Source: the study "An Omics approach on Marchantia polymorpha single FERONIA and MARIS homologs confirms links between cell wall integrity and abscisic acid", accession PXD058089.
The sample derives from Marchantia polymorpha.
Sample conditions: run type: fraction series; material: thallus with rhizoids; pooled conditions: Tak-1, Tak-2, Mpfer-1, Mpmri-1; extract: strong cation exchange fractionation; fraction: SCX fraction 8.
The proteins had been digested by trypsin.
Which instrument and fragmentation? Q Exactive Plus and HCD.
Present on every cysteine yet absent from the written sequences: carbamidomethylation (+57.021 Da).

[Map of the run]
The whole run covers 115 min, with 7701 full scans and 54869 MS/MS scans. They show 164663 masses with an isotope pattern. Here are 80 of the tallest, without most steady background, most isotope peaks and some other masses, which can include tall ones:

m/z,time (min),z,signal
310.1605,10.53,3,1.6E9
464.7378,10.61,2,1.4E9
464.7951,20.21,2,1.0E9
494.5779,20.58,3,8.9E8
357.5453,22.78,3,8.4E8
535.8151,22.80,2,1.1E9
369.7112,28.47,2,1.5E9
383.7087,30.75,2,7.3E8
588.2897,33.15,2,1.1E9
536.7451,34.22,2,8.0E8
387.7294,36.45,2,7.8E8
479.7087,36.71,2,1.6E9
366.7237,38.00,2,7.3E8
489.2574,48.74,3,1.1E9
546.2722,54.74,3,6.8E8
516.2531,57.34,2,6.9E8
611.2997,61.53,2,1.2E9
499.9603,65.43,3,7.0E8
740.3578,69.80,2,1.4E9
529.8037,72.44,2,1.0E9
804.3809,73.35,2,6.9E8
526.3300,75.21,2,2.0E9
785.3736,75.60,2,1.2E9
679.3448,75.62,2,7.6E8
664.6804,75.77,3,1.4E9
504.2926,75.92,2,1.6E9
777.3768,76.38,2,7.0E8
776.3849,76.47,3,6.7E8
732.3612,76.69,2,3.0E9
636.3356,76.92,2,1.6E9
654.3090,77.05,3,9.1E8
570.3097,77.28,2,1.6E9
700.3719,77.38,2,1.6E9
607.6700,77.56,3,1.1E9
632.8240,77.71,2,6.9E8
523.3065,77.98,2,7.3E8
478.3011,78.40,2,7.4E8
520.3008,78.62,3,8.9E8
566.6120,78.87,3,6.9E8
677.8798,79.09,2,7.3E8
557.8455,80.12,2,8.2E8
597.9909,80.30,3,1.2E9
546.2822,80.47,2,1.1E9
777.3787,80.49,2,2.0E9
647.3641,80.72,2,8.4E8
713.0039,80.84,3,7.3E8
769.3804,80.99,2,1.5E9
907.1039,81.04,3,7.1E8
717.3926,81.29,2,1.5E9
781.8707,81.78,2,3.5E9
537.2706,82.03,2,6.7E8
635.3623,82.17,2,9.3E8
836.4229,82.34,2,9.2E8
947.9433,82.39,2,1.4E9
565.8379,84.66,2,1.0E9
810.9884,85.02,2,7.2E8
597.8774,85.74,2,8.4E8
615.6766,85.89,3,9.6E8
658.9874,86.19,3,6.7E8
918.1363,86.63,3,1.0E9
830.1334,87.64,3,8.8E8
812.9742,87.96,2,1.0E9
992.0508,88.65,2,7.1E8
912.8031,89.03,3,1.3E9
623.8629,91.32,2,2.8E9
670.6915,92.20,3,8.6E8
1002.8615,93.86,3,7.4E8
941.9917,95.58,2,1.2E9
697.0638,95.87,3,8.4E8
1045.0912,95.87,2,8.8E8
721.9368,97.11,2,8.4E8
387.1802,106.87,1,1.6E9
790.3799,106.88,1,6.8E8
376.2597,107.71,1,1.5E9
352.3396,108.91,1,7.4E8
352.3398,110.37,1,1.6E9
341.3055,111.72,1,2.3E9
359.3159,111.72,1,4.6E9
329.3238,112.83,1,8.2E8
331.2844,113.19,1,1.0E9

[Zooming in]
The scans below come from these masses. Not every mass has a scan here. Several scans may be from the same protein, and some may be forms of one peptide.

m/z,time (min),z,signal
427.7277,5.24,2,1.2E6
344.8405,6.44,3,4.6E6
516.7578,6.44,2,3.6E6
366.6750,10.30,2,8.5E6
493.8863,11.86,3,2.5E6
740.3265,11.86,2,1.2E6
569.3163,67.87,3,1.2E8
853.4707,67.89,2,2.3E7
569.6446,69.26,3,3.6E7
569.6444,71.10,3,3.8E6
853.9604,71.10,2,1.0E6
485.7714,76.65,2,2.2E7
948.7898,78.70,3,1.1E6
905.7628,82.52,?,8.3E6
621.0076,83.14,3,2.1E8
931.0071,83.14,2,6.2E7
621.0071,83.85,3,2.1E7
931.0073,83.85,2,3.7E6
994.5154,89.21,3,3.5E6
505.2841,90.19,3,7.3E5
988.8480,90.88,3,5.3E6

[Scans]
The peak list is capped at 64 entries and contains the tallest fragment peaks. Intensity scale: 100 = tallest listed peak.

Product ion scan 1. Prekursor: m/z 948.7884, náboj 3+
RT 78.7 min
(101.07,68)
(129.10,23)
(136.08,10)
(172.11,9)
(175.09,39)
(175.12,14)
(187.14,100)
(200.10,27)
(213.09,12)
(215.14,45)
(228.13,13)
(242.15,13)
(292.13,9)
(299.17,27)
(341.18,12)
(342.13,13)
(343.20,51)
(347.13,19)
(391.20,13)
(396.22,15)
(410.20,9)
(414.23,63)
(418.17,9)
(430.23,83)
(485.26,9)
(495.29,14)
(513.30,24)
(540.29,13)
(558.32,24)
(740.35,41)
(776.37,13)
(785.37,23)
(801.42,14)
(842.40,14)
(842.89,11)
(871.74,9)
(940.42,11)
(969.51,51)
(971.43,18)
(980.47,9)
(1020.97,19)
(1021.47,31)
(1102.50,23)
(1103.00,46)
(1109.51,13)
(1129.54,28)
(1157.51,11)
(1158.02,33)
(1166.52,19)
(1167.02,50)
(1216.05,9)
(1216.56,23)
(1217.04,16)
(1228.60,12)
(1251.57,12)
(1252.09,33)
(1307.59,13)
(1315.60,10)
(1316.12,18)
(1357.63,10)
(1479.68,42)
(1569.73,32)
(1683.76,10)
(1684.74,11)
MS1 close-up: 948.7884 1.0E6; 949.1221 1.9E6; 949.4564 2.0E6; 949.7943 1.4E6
Peptide call: TLQAVQYVQEN[Deamidated]PDEVCPAGWKPGEK (confidence 65%) / TLQAVQYVQ[Deamidated]ENPDEVCPAGWKPGEK (confidence 30%)
The doubt is over which residue is modified.
From: thioredoxin-dependent peroxiredoxin (AXG93_3822s1160, A0A176WJS1)
Ion assignments under the best match: 430.23 y4; 558.32 y5; 801.42 y7; 969.51 y9; 485.26 y9^2; 1129.54 y10; 1228.60 y11; 1357.63 y12; 1569.73 y14; 785.37 y14^2; 1684.74 y15; 842.89 y15^2; 971.43 y17^2; 1020.97 y18^2; 1102.50 y19^2; 1166.52 y20^2; 1216.05 y21^2; 1251.57 y22^2; 1315.60 y23^2; 215.14 b2; 343.20 b3; 414.23 b4; 513.30 b5; 129.10 y1-H2O; 776.37 y14-H2O^2; 1157.51 y20-H2O^2; 1158.02 y20-NH3^2; 396.22 b4-H2O; 495.29 b5-H2O; 187.14 a2; 172.11 QA-CO internal; 200.10 QA internal; 213.09 N[Deamidated]P internal; 228.13 VQ internal; 242.15 LQ internal; 292.13 QY internal; 299.17 QAV internal; 342.13 EN[Deamidated]P internal; 391.20 VQY internal; 540.29 PAGWK internal; 101.07 imm Q; 136.08 imm Y; 1021.47 y18^2 M+1; 1103.00 y19^2 M+1; 1167.02 y20^2 M+1; 1216.56 y21^2 M+1

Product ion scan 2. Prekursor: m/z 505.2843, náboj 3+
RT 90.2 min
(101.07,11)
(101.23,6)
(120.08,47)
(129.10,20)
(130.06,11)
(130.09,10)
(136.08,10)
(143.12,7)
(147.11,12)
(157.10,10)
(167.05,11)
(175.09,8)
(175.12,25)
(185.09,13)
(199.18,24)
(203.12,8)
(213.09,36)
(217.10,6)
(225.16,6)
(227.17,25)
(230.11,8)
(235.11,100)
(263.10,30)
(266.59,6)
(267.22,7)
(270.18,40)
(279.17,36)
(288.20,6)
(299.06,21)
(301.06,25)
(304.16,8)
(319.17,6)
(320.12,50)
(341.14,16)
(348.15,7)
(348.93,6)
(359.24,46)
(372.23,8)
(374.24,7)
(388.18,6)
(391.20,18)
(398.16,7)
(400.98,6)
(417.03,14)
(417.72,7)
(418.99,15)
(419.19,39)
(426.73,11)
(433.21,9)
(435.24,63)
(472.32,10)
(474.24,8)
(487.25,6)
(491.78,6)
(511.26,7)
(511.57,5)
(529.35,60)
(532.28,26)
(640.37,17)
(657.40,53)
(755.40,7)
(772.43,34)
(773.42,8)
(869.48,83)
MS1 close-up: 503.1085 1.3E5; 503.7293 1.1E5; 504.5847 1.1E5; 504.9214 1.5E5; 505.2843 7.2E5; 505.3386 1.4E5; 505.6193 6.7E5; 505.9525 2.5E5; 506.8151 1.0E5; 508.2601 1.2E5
Peptide call: DFGVLIPDQGIALR (confidence 99%)
From: thioredoxin-dependent peroxiredoxin (AXG93_3822s1160, A0A176WJS1)
Ion assignments: 175.12 y1; 288.20 y2; 359.24 y3; 472.32 y4; 529.35 y5; 657.40 y6; 772.43 y7; 869.48 y8; 435.24 y8^2; 491.78 y9^2; 263.10 b2; 320.12 b3; 419.19 b4; 532.28 b5; 640.37 y6-NH3; 755.40 y7-NH3; 426.73 y8-NH3^2; 235.11 a2; 391.20 a4; 129.10 GV-CO internal; 157.10 GV internal; 185.09 PD-CO internal; 199.18 LI-CO internal; 213.09 PD internal; 227.17 LI internal; 270.18 GVL internal; 304.16 FGV internal; 341.14 PDQ internal; 398.16 PDQG internal; 101.07 imm Q; 120.08 imm F

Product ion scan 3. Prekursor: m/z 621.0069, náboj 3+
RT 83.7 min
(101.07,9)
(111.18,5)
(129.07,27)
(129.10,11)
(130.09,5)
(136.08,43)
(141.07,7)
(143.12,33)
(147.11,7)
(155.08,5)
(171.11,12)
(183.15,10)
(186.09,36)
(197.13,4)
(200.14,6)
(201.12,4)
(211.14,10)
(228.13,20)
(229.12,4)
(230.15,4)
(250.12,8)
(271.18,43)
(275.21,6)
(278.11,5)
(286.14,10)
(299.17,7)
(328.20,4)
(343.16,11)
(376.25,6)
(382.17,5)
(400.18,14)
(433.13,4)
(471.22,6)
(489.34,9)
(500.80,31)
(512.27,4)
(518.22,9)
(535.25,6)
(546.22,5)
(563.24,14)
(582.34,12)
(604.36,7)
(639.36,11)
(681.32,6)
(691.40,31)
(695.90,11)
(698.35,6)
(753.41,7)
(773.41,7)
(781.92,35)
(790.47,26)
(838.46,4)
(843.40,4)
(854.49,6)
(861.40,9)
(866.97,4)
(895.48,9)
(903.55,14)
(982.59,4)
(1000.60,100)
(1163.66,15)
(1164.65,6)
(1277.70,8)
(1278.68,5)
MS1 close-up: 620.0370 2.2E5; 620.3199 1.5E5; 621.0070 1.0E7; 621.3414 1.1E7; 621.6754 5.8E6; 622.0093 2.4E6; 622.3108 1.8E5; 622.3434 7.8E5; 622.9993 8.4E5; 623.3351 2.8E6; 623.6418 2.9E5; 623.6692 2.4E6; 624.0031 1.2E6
Peptide call: AGGLGDLNYPLVSDLTKK (confidence 99%)
From: thioredoxin-dependent peroxiredoxin (AXG93_3822s1160, A0A176WJS1)
Ion assignments: 147.11 y1; 275.21 y2; 376.25 y3; 489.34 y4; 604.36 y5; 691.40 y6; 790.47 y7; 903.55 y8; 1000.60 y9; 500.80 y9^2; 1163.66 y10; 582.34 y10^2; 1277.70 y11; 639.36 y11^2; 695.90 y12^2; 753.41 y13^2; 781.92 y14^2; 838.46 y15^2; 866.97 y16^2; 895.48 y17^2; 129.07 b2; 186.09 b3; 299.17 b4; 471.22 b6; 698.35 b8; 861.40 b9; 129.10 y1-H2O; 130.09 y1-NH3; 982.59 y9-H2O; 773.41 y14-NH3^2; 681.32 b8-NH3; 843.40 b9-H2O; 101.07 a2; 271.18 a4; 143.12 GL-CO internal; 171.11 GL internal; 183.15 PL-CO internal; 200.14 LN-CO internal; 201.12 DL-CO internal; 211.14 PL internal; 228.13 LN internal; 229.12 DL internal; 230.15 TK internal; 250.12 NY-CO internal; 278.11 NY internal; 286.14 LGD internal; 343.16 DLN internal; 400.18 GDLN internal; 512.27 PLVSD internal; 136.08 imm Y

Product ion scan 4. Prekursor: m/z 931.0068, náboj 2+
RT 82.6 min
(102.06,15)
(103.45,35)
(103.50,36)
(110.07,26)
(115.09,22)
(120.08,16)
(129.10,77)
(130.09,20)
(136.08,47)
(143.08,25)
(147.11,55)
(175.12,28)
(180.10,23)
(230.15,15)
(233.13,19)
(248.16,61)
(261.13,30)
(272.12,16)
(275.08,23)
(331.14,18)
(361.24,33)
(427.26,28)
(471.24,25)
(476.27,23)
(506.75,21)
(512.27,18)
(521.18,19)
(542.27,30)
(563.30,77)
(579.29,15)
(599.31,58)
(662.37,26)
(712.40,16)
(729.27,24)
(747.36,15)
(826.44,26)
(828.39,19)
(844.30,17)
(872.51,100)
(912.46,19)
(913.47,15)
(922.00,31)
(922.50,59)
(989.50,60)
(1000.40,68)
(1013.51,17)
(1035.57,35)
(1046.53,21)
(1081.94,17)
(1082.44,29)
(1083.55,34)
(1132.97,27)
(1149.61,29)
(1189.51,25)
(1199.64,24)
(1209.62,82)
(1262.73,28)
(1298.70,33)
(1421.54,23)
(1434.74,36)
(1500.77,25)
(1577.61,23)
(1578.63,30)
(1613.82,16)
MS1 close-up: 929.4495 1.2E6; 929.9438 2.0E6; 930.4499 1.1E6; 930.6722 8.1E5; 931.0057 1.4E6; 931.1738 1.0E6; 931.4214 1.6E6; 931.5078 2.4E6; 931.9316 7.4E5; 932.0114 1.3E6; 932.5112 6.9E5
Peptide call: KAGGLGDLNYPLVSDLTK (confidence 99%)
From: thioredoxin-dependent peroxiredoxin (AXG93_3822s1160, A0A176WJS1)
Ion assignments: 147.11 y1; 248.16 y2; 361.24 y3; 476.27 y4; 563.30 y5; 662.37 y6; 872.51 y8; 1035.57 y9; 1149.61 y10; 1434.74 y13; 427.26 b5; 599.31 b7; 712.40 b8; 826.44 b9; 989.50 b10; 1199.64 b12; 1298.70 b13; 1500.77 b15; 129.10 y1-H2O; 130.09 y1-NH3; 230.15 y2-H2O; 922.00 prec-H2O^2; 922.50 prec-NH3^2; 512.27 PLVSD internal; 136.08 imm Y

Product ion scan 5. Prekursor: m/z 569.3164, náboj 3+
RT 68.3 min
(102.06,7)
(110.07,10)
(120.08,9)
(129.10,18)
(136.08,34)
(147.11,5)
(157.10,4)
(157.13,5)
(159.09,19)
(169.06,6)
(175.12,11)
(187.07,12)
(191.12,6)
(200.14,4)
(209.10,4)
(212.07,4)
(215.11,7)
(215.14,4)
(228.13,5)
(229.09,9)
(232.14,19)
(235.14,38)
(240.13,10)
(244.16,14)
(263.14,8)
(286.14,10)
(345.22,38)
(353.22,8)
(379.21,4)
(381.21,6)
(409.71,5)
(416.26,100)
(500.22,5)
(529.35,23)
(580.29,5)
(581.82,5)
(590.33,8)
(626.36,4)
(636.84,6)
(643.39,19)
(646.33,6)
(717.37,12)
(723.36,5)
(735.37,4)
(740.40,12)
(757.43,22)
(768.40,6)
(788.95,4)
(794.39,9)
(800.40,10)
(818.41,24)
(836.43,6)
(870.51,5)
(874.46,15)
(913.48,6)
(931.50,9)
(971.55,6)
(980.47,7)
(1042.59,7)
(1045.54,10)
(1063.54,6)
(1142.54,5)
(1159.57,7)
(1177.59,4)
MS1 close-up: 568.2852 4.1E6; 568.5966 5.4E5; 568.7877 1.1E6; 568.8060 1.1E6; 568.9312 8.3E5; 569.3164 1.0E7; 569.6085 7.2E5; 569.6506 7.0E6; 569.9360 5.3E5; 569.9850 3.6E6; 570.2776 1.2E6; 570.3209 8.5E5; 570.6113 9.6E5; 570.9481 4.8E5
Peptide call: EGVIQHATINNLAIGR (confidence 99%)
From: thioredoxin-dependent peroxiredoxin (AXG93_3822s1160, A0A176WJS1)
Ion assignments: 175.12 y1; 232.14 y2; 345.22 y3; 416.26 y4; 529.35 y5; 643.39 y6; 757.43 y7; 870.51 y8; 971.55 y9; 1042.59 y10; 590.33 y11^2; 788.95 y15^2; 187.07 b2; 286.14 b3; 735.37 b7; 836.43 b8; 1063.54 b10; 1177.59 b11; 215.11 y2-NH3; 626.36 y6-NH3; 740.40 y7-NH3; 581.82 y11-NH3^2; 169.06 b2-H2O; 381.21 b4-H2O; 646.33 b6-H2O; 717.37 b7-H2O; 818.41 b8-H2O; 409.71 b8-H2O^2; 931.50 b9-H2O; 1045.54 b10-H2O; 1159.57 b11-H2O; 580.29 b11-H2O^2; 636.84 b12-H2O^2; 102.06 a1; 129.10 GV-CO internal; 157.10 GV internal; 200.14 IN-CO internal; 209.10 HA internal; 215.14 TI internal; 228.13 IN internal; 229.09 NN internal; 379.21 IQH internal; 110.07 imm H

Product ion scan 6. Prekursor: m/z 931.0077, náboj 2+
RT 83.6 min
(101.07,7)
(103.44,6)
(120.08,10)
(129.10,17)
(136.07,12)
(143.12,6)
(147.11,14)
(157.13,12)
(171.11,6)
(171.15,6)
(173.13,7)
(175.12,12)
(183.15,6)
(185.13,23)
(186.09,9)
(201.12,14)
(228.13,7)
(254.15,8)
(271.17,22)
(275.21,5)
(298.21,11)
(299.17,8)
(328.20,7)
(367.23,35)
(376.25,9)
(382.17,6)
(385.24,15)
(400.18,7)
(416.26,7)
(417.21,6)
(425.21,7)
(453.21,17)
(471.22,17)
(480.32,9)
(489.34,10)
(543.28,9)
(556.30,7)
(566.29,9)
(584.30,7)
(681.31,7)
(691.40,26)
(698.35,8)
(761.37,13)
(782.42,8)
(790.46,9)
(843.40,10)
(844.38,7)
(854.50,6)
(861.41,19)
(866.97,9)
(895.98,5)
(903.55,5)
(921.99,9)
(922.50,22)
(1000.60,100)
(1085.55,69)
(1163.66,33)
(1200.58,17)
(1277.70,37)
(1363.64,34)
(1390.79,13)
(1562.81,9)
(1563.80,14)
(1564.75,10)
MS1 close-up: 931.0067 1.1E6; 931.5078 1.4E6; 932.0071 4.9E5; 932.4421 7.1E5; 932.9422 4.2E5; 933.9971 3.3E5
Same neutral mass as scan 3, in a different charge state and at about the same time. Recurring here: scan 3's y4, y6, y7, y8, y9, y10, y11 and y16^2.
Peptide call: AGGLGDLNYPLVSDLTKK (confidence 99%)
From: thioredoxin-dependent peroxiredoxin (AXG93_3822s1160, A0A176WJS1)
Ion assignments: 147.11 y1; 275.21 y2; 376.25 y3; 489.34 y4; 691.40 y6; 790.46 y7; 903.55 y8; 1000.60 y9; 1163.66 y10; 1277.70 y11; 1390.79 y12; 866.97 y16^2; 186.09 b3; 299.17 b4; 471.22 b6; 584.30 b7; 698.35 b8; 861.41 b9; 129.10 y1-H2O; 453.21 b6-H2O; 566.29 b7-H2O; 681.31 b8-NH3; 843.40 b9-H2O; 844.38 b9-NH3; 101.07 a2; 271.17 a4; 556.30 a7; 921.99 prec-H2O^2; 922.50 prec-NH3^2; 143.12 GL-CO internal; 171.11 GL internal; 228.13 LN internal; 400.18 GDLN internal; 136.07 imm Y

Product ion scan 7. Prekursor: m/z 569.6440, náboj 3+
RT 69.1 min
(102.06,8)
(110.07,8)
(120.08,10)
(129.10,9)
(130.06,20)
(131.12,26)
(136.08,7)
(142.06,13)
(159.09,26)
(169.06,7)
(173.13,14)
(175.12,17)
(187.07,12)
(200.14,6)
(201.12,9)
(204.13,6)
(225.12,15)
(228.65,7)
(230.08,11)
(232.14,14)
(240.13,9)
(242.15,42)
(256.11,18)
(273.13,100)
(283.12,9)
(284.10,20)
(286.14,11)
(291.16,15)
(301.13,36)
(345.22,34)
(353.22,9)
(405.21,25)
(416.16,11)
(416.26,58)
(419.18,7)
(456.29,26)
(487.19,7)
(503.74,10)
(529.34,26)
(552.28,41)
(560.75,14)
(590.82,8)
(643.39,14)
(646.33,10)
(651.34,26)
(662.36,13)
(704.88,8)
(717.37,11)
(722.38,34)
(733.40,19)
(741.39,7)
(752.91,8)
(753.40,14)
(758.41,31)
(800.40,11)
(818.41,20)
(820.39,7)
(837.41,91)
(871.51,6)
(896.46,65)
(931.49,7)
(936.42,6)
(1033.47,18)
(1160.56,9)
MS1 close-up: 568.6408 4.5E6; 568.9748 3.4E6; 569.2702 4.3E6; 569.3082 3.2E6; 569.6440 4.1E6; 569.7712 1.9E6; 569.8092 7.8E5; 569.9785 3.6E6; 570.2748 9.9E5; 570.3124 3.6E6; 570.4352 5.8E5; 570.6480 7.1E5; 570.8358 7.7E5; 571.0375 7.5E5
Relative to scan 5, the neutral mass is about 0.98 Da heavier. The peaks in common include that scan's b2, b3, y1, y2, y3, y4, y5 and y6. Moved by the same mass, divided by the ion's charge: that scan's y7 to 758.41, y8 to 871.51, y11^2 to 590.82.
Peptide call: EGVIQHATIN[Deamidated]NLAIGR (confidence 98%)
From: thioredoxin-dependent peroxiredoxin (AXG93_3822s1160, A0A176WJS1)
Ion assignments: 175.12 y1; 232.14 y2; 345.22 y3; 416.26 y4; 529.34 y5; 643.39 y6; 758.41 y7; 871.51 y8; 590.82 y11^2; 187.07 b2; 286.14 b3; 646.33 b12^2; 741.39 y7-NH3; 169.06 b2-H2O; 717.37 b7-H2O; 818.41 b8-H2O; 931.49 b9-H2O; 1160.56 b11-H2O; 102.06 a1; 242.15 AIG internal; 110.07 imm H

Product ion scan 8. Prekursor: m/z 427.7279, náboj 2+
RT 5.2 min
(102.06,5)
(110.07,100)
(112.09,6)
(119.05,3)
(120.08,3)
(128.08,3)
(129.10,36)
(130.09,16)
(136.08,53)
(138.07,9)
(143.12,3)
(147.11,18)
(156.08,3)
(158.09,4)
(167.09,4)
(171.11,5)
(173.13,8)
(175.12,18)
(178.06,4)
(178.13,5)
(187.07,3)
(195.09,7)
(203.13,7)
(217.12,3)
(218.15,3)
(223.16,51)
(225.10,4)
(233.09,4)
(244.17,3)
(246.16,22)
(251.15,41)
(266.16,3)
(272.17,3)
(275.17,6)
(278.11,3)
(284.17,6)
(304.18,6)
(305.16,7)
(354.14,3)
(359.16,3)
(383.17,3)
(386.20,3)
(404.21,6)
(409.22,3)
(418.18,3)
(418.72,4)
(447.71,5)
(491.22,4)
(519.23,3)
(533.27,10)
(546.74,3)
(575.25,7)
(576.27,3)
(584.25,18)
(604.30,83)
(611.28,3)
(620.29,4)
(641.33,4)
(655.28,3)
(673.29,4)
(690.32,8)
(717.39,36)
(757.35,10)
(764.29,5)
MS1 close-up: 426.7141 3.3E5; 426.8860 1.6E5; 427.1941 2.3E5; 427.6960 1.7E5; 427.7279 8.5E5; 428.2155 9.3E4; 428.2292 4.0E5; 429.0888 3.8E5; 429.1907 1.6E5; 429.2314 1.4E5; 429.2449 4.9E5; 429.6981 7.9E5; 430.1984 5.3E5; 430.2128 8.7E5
Peptide call: HLASAEAR (confidence 99%)
From: Amidase domain-containing protein (AXG93_1520s1350, A0A176VI13)
Ion assignments: 175.12 y1; 246.16 y2; 533.27 y5; 604.30 y6; 717.39 y7; 251.15 b2; 409.22 b4; 305.16 b6^2; 158.09 y1-NH3; 304.18 b3-H2O; 223.16 a2; 418.72 prec-H2O^2; 359.16 ASAE internal; 102.06 imm E; 110.07 imm H; 112.09 imm R-NH3
Probably mixed in: LGESHHTDEGAK (3+, m/z 427.53): 147.11 y1; 171.11 b2; 218.15 y2; 275.17 y3; 404.21 y4; 620.29 y6; 757.35 y7

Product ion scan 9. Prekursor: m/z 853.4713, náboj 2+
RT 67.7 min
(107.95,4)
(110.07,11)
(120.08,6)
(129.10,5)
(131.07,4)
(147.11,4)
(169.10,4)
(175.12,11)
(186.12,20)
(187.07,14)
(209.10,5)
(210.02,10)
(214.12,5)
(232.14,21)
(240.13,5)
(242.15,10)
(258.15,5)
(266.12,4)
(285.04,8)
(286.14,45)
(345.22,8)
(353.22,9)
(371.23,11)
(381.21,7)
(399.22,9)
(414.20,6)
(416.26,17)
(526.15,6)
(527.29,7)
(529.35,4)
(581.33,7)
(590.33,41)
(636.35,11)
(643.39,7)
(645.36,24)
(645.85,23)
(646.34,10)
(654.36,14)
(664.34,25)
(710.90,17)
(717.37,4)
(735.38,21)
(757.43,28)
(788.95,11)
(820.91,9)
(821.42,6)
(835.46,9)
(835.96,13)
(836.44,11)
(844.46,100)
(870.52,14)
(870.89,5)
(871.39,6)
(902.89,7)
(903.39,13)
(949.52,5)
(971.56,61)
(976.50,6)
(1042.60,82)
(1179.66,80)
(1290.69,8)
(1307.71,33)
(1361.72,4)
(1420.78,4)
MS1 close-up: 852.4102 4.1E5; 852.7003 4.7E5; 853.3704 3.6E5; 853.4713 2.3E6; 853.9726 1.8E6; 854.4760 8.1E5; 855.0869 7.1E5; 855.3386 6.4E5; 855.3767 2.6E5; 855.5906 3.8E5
The same neutral mass as scan 5, in a different charge state. Recurring here: scan 5's y5, y6, y7, y8, y9, y10, y11^2 and y15^2.
Peptide call: EGVIQHATINNLAIGR (confidence 99%)
From: thioredoxin-dependent peroxiredoxin (AXG93_3822s1160, A0A176WJS1)
Ion assignments: 175.12 y1; 232.14 y2; 345.22 y3; 416.26 y4; 529.35 y5; 643.39 y6; 757.43 y7; 870.52 y8; 971.56 y9; 1042.60 y10; 1179.66 y11; 590.33 y11^2; 1307.71 y12; 654.36 y12^2; 710.90 y13^2; 788.95 y15^2; 187.07 b2; 286.14 b3; 399.22 b4; 527.29 b5; 664.34 b6; 735.38 b7; 949.52 b9; 1290.69 b12; 645.85 b12^2; 1361.72 b13; 581.33 y11-H2O^2; 645.36 y12-H2O^2; 381.21 b4-H2O; 646.34 b6-H2O; 717.37 b7-H2O; 258.15 a3; 371.23 a4; 636.35 a6; 844.46 prec-H2O^2; 209.10 HA internal; 242.15 IQ internal; 266.12 QH internal; 110.07 imm H

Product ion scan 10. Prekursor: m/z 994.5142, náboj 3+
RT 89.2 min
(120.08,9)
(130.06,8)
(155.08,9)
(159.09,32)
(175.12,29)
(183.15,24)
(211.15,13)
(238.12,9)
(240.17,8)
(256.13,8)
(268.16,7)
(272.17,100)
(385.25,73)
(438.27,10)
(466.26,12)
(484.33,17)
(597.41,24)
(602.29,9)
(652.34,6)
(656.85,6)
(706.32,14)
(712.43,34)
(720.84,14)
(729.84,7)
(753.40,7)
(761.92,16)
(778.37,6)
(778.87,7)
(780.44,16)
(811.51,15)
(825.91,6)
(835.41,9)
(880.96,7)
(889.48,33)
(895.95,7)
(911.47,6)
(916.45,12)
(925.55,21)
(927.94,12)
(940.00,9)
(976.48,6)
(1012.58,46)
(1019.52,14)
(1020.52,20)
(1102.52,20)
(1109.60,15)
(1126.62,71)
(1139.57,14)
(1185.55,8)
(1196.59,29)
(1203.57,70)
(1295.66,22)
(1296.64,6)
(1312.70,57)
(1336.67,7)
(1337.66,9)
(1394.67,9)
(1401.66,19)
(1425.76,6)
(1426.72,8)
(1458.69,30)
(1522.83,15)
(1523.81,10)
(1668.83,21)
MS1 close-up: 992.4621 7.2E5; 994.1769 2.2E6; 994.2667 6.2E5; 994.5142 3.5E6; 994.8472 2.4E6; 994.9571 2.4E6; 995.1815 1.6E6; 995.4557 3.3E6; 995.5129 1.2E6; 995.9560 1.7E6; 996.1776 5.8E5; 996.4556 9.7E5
Peptide call: DSTM[Oxidation]VRPLGETPTGPIWNSNVDLVIPR isolated at M+1 (confidence 99%)
From: Uncharacterized protein (AXG93_4875s1300, A0A176WMN6)
Ion assignments: 175.12 y1; 272.17 y2; 385.25 y3; 484.33 y4; 597.41 y5; 712.43 y6; 811.51 y7; 925.55 y8; 1012.58 y9; 1126.62 y10; 1312.70 y11; 656.85 y11^2; 1425.76 y12; 1522.83 y13; 761.92 y13^2; 889.48 y16^2; 940.00 y17^2; 706.32 b6; 916.45 b8; 1102.52 b10; 1203.57 b11; 602.29 b11^2; 1401.66 b13; 1458.69 b14; 729.84 b14^2; 778.37 b15^2; 1668.83 b16; 927.94 b17^2; 1109.60 y10-NH3; 1295.66 y11-NH3; 753.40 y13-NH3^2; 880.96 y16-NH3^2; 1139.57 b11-CH4SO; 1185.55 b11-H2O; 1337.66 b13-CH4SO; 720.84 b14-H2O^2; 825.91 b16-H2O^2; 976.48 b18-NH3^2; 155.08 GP internal; 183.15 PL-CO internal; 211.15 PL internal; 238.12 PTG-H2O internal; 256.13 PTG internal; 268.16 PLG internal; 466.26 PTGPI internal; 652.34 PTGPIW internal; 159.09 imm W; 778.87 b15^2 M+1

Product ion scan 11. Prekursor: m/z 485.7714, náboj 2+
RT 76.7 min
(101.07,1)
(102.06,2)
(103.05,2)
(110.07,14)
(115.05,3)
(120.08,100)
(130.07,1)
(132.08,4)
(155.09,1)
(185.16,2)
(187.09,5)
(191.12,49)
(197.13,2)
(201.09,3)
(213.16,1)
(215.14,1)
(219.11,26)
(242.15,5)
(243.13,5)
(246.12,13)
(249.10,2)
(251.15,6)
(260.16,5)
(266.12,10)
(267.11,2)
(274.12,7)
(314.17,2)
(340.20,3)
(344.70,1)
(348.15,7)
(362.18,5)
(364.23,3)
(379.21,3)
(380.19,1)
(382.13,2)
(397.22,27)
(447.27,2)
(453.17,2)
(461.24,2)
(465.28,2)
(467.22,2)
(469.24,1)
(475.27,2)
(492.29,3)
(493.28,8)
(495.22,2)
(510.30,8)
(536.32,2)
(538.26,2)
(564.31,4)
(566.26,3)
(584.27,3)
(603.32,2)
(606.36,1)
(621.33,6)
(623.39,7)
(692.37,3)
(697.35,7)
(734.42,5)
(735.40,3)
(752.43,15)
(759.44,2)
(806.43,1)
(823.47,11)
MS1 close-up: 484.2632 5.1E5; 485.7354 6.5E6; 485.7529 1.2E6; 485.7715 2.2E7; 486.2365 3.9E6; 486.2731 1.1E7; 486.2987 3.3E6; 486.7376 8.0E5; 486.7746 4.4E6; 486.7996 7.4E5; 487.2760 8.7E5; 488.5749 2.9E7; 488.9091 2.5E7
Peptide call: FAELIHQL (confidence 99%)
From: Uncharacterized protein (AXG93_4875s1300, A0A176WMN6)
Ion assignments: 260.16 y2; 397.22 y3; 510.30 y4; 623.39 y5; 752.43 y6; 823.47 y7; 219.11 b2; 348.15 b3; 461.24 b4; 242.15 y2-H2O; 243.13 y2-NH3; 379.21 y3-H2O; 380.19 y3-NH3; 492.29 y4-H2O; 493.28 y4-NH3; 606.36 y5-NH3; 734.42 y6-H2O; 735.40 y6-NH3; 806.43 y7-NH3; 191.12 a2; 201.09 AE internal; 251.15 IH internal; 266.12 HQ internal; 314.17 AEL internal; 364.23 LIH internal; 101.07 imm Q; 102.06 imm E; 110.07 imm H; 120.08 imm F
Probably mixed in: SWLDEHAL (2+, m/z 485.74): 274.12 b2; 340.20 y3; 469.24 y4; 584.27 y5; 697.35 y6

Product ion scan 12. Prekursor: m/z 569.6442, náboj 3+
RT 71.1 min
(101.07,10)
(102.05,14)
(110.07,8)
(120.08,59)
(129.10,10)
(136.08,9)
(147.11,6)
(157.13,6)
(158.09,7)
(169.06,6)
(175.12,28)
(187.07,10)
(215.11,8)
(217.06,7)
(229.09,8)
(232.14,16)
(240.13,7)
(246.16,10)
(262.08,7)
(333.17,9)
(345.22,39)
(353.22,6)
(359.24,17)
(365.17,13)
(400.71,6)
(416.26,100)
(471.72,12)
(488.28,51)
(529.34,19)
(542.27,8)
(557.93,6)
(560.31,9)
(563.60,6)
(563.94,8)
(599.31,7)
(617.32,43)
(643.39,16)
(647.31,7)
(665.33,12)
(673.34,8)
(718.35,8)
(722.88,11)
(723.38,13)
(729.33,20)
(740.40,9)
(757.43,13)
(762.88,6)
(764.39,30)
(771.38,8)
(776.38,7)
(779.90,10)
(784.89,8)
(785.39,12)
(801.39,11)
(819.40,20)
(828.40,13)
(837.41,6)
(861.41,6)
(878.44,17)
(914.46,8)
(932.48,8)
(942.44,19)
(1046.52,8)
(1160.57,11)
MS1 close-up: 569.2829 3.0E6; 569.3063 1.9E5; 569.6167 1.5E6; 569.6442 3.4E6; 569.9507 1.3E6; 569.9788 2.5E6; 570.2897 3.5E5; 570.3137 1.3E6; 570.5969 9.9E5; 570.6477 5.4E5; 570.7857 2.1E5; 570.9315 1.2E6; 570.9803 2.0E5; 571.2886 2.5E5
Same precursor as scan 7, but 2 min later. A modification may sit on another residue here, which would move the fragments between the two sites. The peaks in common include scan 7's b2, y1, y2, y3, y4, y5 and y6.
Peptide call: EGVIQ[Deamidated]HATINNLAIGR (confidence 95%)
From: thioredoxin-dependent peroxiredoxin (AXG93_3822s1160, A0A176WJS1)
Ion assignments: 175.12 y1; 232.14 y2; 345.22 y3; 416.26 y4; 529.34 y5; 643.39 y6; 757.43 y7; 187.07 b2; 837.41 b8; 158.09 y1-NH3; 215.11 y2-NH3; 740.40 y7-NH3; 169.06 b2-H2O; 647.31 b6-H2O; 718.35 b7-H2O; 819.40 b8-H2O; 932.48 b9-H2O; 1046.52 b10-H2O; 1160.57 b11-H2O; 673.34 b13-NH3^2; 102.05 a1; 229.09 NN internal; 110.07 imm H

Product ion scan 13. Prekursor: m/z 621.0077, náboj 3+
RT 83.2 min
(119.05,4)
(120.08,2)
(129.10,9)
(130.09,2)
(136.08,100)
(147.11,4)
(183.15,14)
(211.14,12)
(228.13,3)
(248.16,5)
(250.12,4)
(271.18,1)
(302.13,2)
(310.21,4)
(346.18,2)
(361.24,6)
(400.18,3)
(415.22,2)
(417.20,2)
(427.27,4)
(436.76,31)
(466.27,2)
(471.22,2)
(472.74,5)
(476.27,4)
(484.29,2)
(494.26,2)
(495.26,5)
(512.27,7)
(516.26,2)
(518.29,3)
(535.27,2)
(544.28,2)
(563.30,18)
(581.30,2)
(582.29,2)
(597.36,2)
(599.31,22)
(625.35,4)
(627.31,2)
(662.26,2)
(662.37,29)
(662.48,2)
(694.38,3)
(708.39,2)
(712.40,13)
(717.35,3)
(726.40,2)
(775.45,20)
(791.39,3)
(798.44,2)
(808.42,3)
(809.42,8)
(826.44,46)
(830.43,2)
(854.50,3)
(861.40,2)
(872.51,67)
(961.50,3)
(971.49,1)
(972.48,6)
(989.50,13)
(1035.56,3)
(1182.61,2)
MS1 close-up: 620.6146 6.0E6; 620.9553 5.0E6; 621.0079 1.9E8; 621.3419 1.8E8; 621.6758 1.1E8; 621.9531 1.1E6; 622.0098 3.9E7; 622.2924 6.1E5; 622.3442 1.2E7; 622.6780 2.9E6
Same neutral mass as scan 4, in a different charge state. Shared peaks include that scan's y1, y2, y3, y4, y5, y6, y8 and y9.
Peptide call: KAGGLGDLNYPLVSDLTK (confidence 99%)
From: thioredoxin-dependent peroxiredoxin (AXG93_3822s1160, A0A176WJS1)
Ion assignments: 147.11 y1; 248.16 y2; 361.24 y3; 476.27 y4; 563.30 y5; 662.37 y6; 775.45 y7; 872.51 y8; 436.76 y8^2; 1035.56 y9; 518.29 y9^2; 427.27 b5; 484.29 b6; 599.31 b7; 712.40 b8; 826.44 b9; 989.50 b10; 495.26 b10^2; 129.10 y1-H2O; 130.09 y1-NH3; 854.50 y8-H2O; 120.08 b3-H2O^2; 581.30 b7-H2O; 582.29 b7-NH3; 808.42 b9-H2O; 809.42 b9-NH3; 971.49 b10-H2O; 972.48 b10-NH3; 535.27 b11-NH3^2; 1182.61 b12-NH3; 798.44 a9; 183.15 PL-CO internal; 211.14 PL internal; 228.13 LN internal; 302.13 VSD internal; 310.21 PLV internal; 400.18 GDLN internal; 415.22 LVSD internal; 417.20 SDLT internal; 512.27 PLVSD internal; 625.35 PLVSDL internal; 136.08 imm Y

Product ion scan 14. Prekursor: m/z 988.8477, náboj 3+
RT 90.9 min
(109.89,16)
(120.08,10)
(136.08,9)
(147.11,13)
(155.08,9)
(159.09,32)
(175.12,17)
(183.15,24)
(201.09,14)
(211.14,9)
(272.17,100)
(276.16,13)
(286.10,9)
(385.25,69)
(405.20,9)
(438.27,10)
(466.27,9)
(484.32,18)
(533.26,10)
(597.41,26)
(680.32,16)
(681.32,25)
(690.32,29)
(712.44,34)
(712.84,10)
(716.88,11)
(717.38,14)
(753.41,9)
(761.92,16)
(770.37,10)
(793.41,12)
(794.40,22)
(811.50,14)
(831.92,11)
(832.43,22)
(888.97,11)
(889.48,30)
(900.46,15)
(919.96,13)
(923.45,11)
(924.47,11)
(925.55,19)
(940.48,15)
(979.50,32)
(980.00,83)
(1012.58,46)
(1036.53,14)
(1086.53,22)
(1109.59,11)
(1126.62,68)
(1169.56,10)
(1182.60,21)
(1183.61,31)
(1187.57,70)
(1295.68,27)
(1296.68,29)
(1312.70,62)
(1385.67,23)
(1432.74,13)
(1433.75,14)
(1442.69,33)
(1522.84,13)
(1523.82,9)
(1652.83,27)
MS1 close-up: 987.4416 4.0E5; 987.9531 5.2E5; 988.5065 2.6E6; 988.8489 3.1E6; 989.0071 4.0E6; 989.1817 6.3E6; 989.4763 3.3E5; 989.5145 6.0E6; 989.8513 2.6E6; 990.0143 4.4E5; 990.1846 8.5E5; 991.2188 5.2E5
Peptide call: DSTMVRPLGETPTGPIWNSNVDLVIPR (confidence 99%)
From: Uncharacterized protein (AXG93_4875s1300, A0A176WMN6)
Ion assignments: 175.12 y1; 272.17 y2; 385.25 y3; 484.32 y4; 597.41 y5; 712.44 y6; 811.50 y7; 925.55 y8; 1012.58 y9; 1126.62 y10; 1312.70 y11; 1522.84 y13; 761.92 y13^2; 889.48 y16^2; 690.32 b6; 900.46 b8; 1086.53 b10; 1187.57 b11; 1385.67 b13; 1442.69 b14; 770.37 b15^2; 1652.83 b16; 919.96 b17^2; 1109.59 y10-NH3; 1295.68 y11-NH3; 753.41 y13-NH3^2; 286.10 b3-H2O; 1169.56 b11-H2O; 712.84 b14-H2O^2; 155.08 GP internal; 183.15 PL-CO internal; 211.14 PL internal; 466.27 PTGPI internal; 159.09 imm W
Probably mixed in: EAITEHIELFLFQEEK (2+, m/z 988.51): 147.11 y1; 201.09 b2; 276.16 y2; 533.26 y4; 680.32 y5; 681.32 b6; 793.41 y6; 794.40 b7; 923.45 b8; 940.48 y7; 1036.53 b9; 1182.60 y9; 1183.61 b10; 1296.68 b11; 1432.74 y11

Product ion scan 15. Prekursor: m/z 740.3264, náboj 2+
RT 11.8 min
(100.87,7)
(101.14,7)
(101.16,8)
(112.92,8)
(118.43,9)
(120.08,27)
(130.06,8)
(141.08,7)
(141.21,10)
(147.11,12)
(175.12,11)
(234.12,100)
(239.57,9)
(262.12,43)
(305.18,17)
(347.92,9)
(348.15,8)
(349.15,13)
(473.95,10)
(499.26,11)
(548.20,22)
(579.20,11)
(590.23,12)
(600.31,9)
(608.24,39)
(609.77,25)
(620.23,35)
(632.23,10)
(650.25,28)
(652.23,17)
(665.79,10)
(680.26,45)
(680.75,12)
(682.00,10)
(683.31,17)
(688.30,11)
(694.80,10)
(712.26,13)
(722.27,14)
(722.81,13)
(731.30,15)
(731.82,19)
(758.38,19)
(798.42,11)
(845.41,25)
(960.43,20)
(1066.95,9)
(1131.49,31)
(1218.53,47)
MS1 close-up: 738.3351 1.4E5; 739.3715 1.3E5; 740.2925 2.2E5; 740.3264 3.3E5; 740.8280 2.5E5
Peptide call: NFSGNDSSATGHGTK (confidence 99%)
From: Uncharacterized protein (AXG93_4875s1300, A0A176WMN6)
Ion assignments: 147.11 y1; 305.18 y3; 499.26 y5; 600.31 y6; 758.38 y8; 845.41 y9; 960.43 y10; 1131.49 y12; 1218.53 y13; 609.77 y13^2; 262.12 b2; 349.15 b3; 722.27 b7; 608.24 b13-NH3^2; 234.12 a2; 731.82 prec-NH3^2; 120.08 imm F

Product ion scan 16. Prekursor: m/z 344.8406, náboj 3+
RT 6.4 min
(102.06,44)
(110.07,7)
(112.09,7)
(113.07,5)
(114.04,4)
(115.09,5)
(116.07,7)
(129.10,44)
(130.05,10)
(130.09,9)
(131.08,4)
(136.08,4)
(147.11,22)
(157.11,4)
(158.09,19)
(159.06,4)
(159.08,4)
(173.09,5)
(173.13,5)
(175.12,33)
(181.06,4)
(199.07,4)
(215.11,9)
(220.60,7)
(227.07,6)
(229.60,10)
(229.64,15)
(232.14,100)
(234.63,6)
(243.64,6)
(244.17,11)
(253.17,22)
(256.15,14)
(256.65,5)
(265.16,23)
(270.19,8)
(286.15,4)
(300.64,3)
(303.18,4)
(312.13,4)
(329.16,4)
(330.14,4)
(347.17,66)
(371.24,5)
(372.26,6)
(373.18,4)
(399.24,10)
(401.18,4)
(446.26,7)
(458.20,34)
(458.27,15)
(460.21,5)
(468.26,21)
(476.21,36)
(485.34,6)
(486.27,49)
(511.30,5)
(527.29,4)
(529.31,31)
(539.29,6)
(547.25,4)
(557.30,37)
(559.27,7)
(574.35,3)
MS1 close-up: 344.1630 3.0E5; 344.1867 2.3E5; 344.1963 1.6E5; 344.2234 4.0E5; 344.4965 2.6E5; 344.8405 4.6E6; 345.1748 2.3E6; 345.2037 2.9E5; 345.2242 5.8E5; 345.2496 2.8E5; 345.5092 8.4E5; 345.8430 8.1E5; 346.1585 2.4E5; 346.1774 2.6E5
Peptide call: LRESAEDGR (confidence 99%)
From: Uncharacterized protein (AXG93_4875s1300, A0A176WMN6)
Ion assignments: 175.12 y1; 232.14 y2; 347.17 y3; 476.21 y4; 547.25 y5; 460.21 y8^2; 270.19 b2; 399.24 b3; 486.27 b4; 243.64 b4^2; 557.30 b5; 157.11 y1-H2O; 158.09 y1-NH3; 215.11 y2-NH3; 329.16 y3-H2O; 330.14 y3-NH3; 458.20 y4-H2O; 229.60 y4-H2O^2; 253.17 b2-NH3; 468.26 b4-H2O; 234.63 b4-H2O^2; 539.29 b5-H2O; 371.24 a3; 458.27 a4; 529.31 a5; 131.08 SA-CO internal; 159.08 SA internal; 286.15 RE internal; 102.06 imm E; 112.09 imm R-NH3

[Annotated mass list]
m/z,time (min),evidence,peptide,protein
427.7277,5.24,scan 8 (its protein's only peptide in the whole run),HLASAEAR,Amidase domain-containing protein (A0A176VI13) (rests on one peptide)
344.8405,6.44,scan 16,LRESAEDGR,Uncharacterized protein (A0A176WMN6)
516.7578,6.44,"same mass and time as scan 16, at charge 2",LRESAEDGR,Uncharacterized protein (A0A176WMN6)
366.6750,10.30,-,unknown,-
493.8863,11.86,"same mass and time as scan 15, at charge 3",NFSGNDSSATGHGTK,Uncharacterized protein (A0A176WMN6)
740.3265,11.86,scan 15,NFSGNDSSATGHGTK,Uncharacterized protein (A0A176WMN6)
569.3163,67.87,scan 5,EGVIQHATINNLAIGR,thioredoxin-dependent peroxiredoxin (A0A176WJS1)
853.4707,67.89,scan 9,EGVIQHATINNLAIGR,thioredoxin-dependent peroxiredoxin (A0A176WJS1)
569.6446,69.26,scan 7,EGVIQHATIN[Deamidated]NLAIGR,thioredoxin-dependent peroxiredoxin (A0A176WJS1)
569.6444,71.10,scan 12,EGVIQ[Deamidated]HATINNLAIGR,thioredoxin-dependent peroxiredoxin (A0A176WJS1)
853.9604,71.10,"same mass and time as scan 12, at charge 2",EGVIQ[Deamidated]HATINNLAIGR,thioredoxin-dependent peroxiredoxin (A0A176WJS1)
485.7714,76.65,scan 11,FAELIHQL,Uncharacterized protein (A0A176WMN6)
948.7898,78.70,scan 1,TLQAVQYVQEN[Deamidated]PDEVCPAGWKPGEK (site uncertain),thioredoxin-dependent peroxiredoxin (A0A176WJS1)
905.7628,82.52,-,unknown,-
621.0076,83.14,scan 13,KAGGLGDLNYPLVSDLTK,thioredoxin-dependent peroxiredoxin (A0A176WJS1)
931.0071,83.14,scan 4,KAGGLGDLNYPLVSDLTK,thioredoxin-dependent peroxiredoxin (A0A176WJS1)
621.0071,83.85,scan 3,AGGLGDLNYPLVSDLTKK,thioredoxin-dependent peroxiredoxin (A0A176WJS1)
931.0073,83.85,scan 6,AGGLGDLNYPLVSDLTKK,thioredoxin-dependent peroxiredoxin (A0A176WJS1)
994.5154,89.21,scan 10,DSTM[Oxidation]VRPLGETPTGPIWNSNVDLVIPR isolated at M+1,Uncharacterized protein (A0A176WMN6)
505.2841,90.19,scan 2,DFGVLIPDQGIALR,thioredoxin-dependent peroxiredoxin (A0A176WJS1)
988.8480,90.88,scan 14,DSTMVRPLGETPTGPIWNSNVDLVIPR,Uncharacterized protein (A0A176WMN6)

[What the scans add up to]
- Scans 1, 2, 3, 4, 5, 6, 7, 9, 12 and 13: 5 peptides of thioredoxin-dependent peroxiredoxin (AXG93_3822s1160, A0A176WJS1). These scans cover residues 169-187, 191-204, 212-227 and 235-259 of its 275 residues.
- Scans 10, 11, 14, 15 and 16: 4 peptides of Uncharacterized protein (AXG93_4875s1300, A0A176WMN6). These scans cover residues 28-54, 95-103, 325-339 and 574-581 of its 581 residues.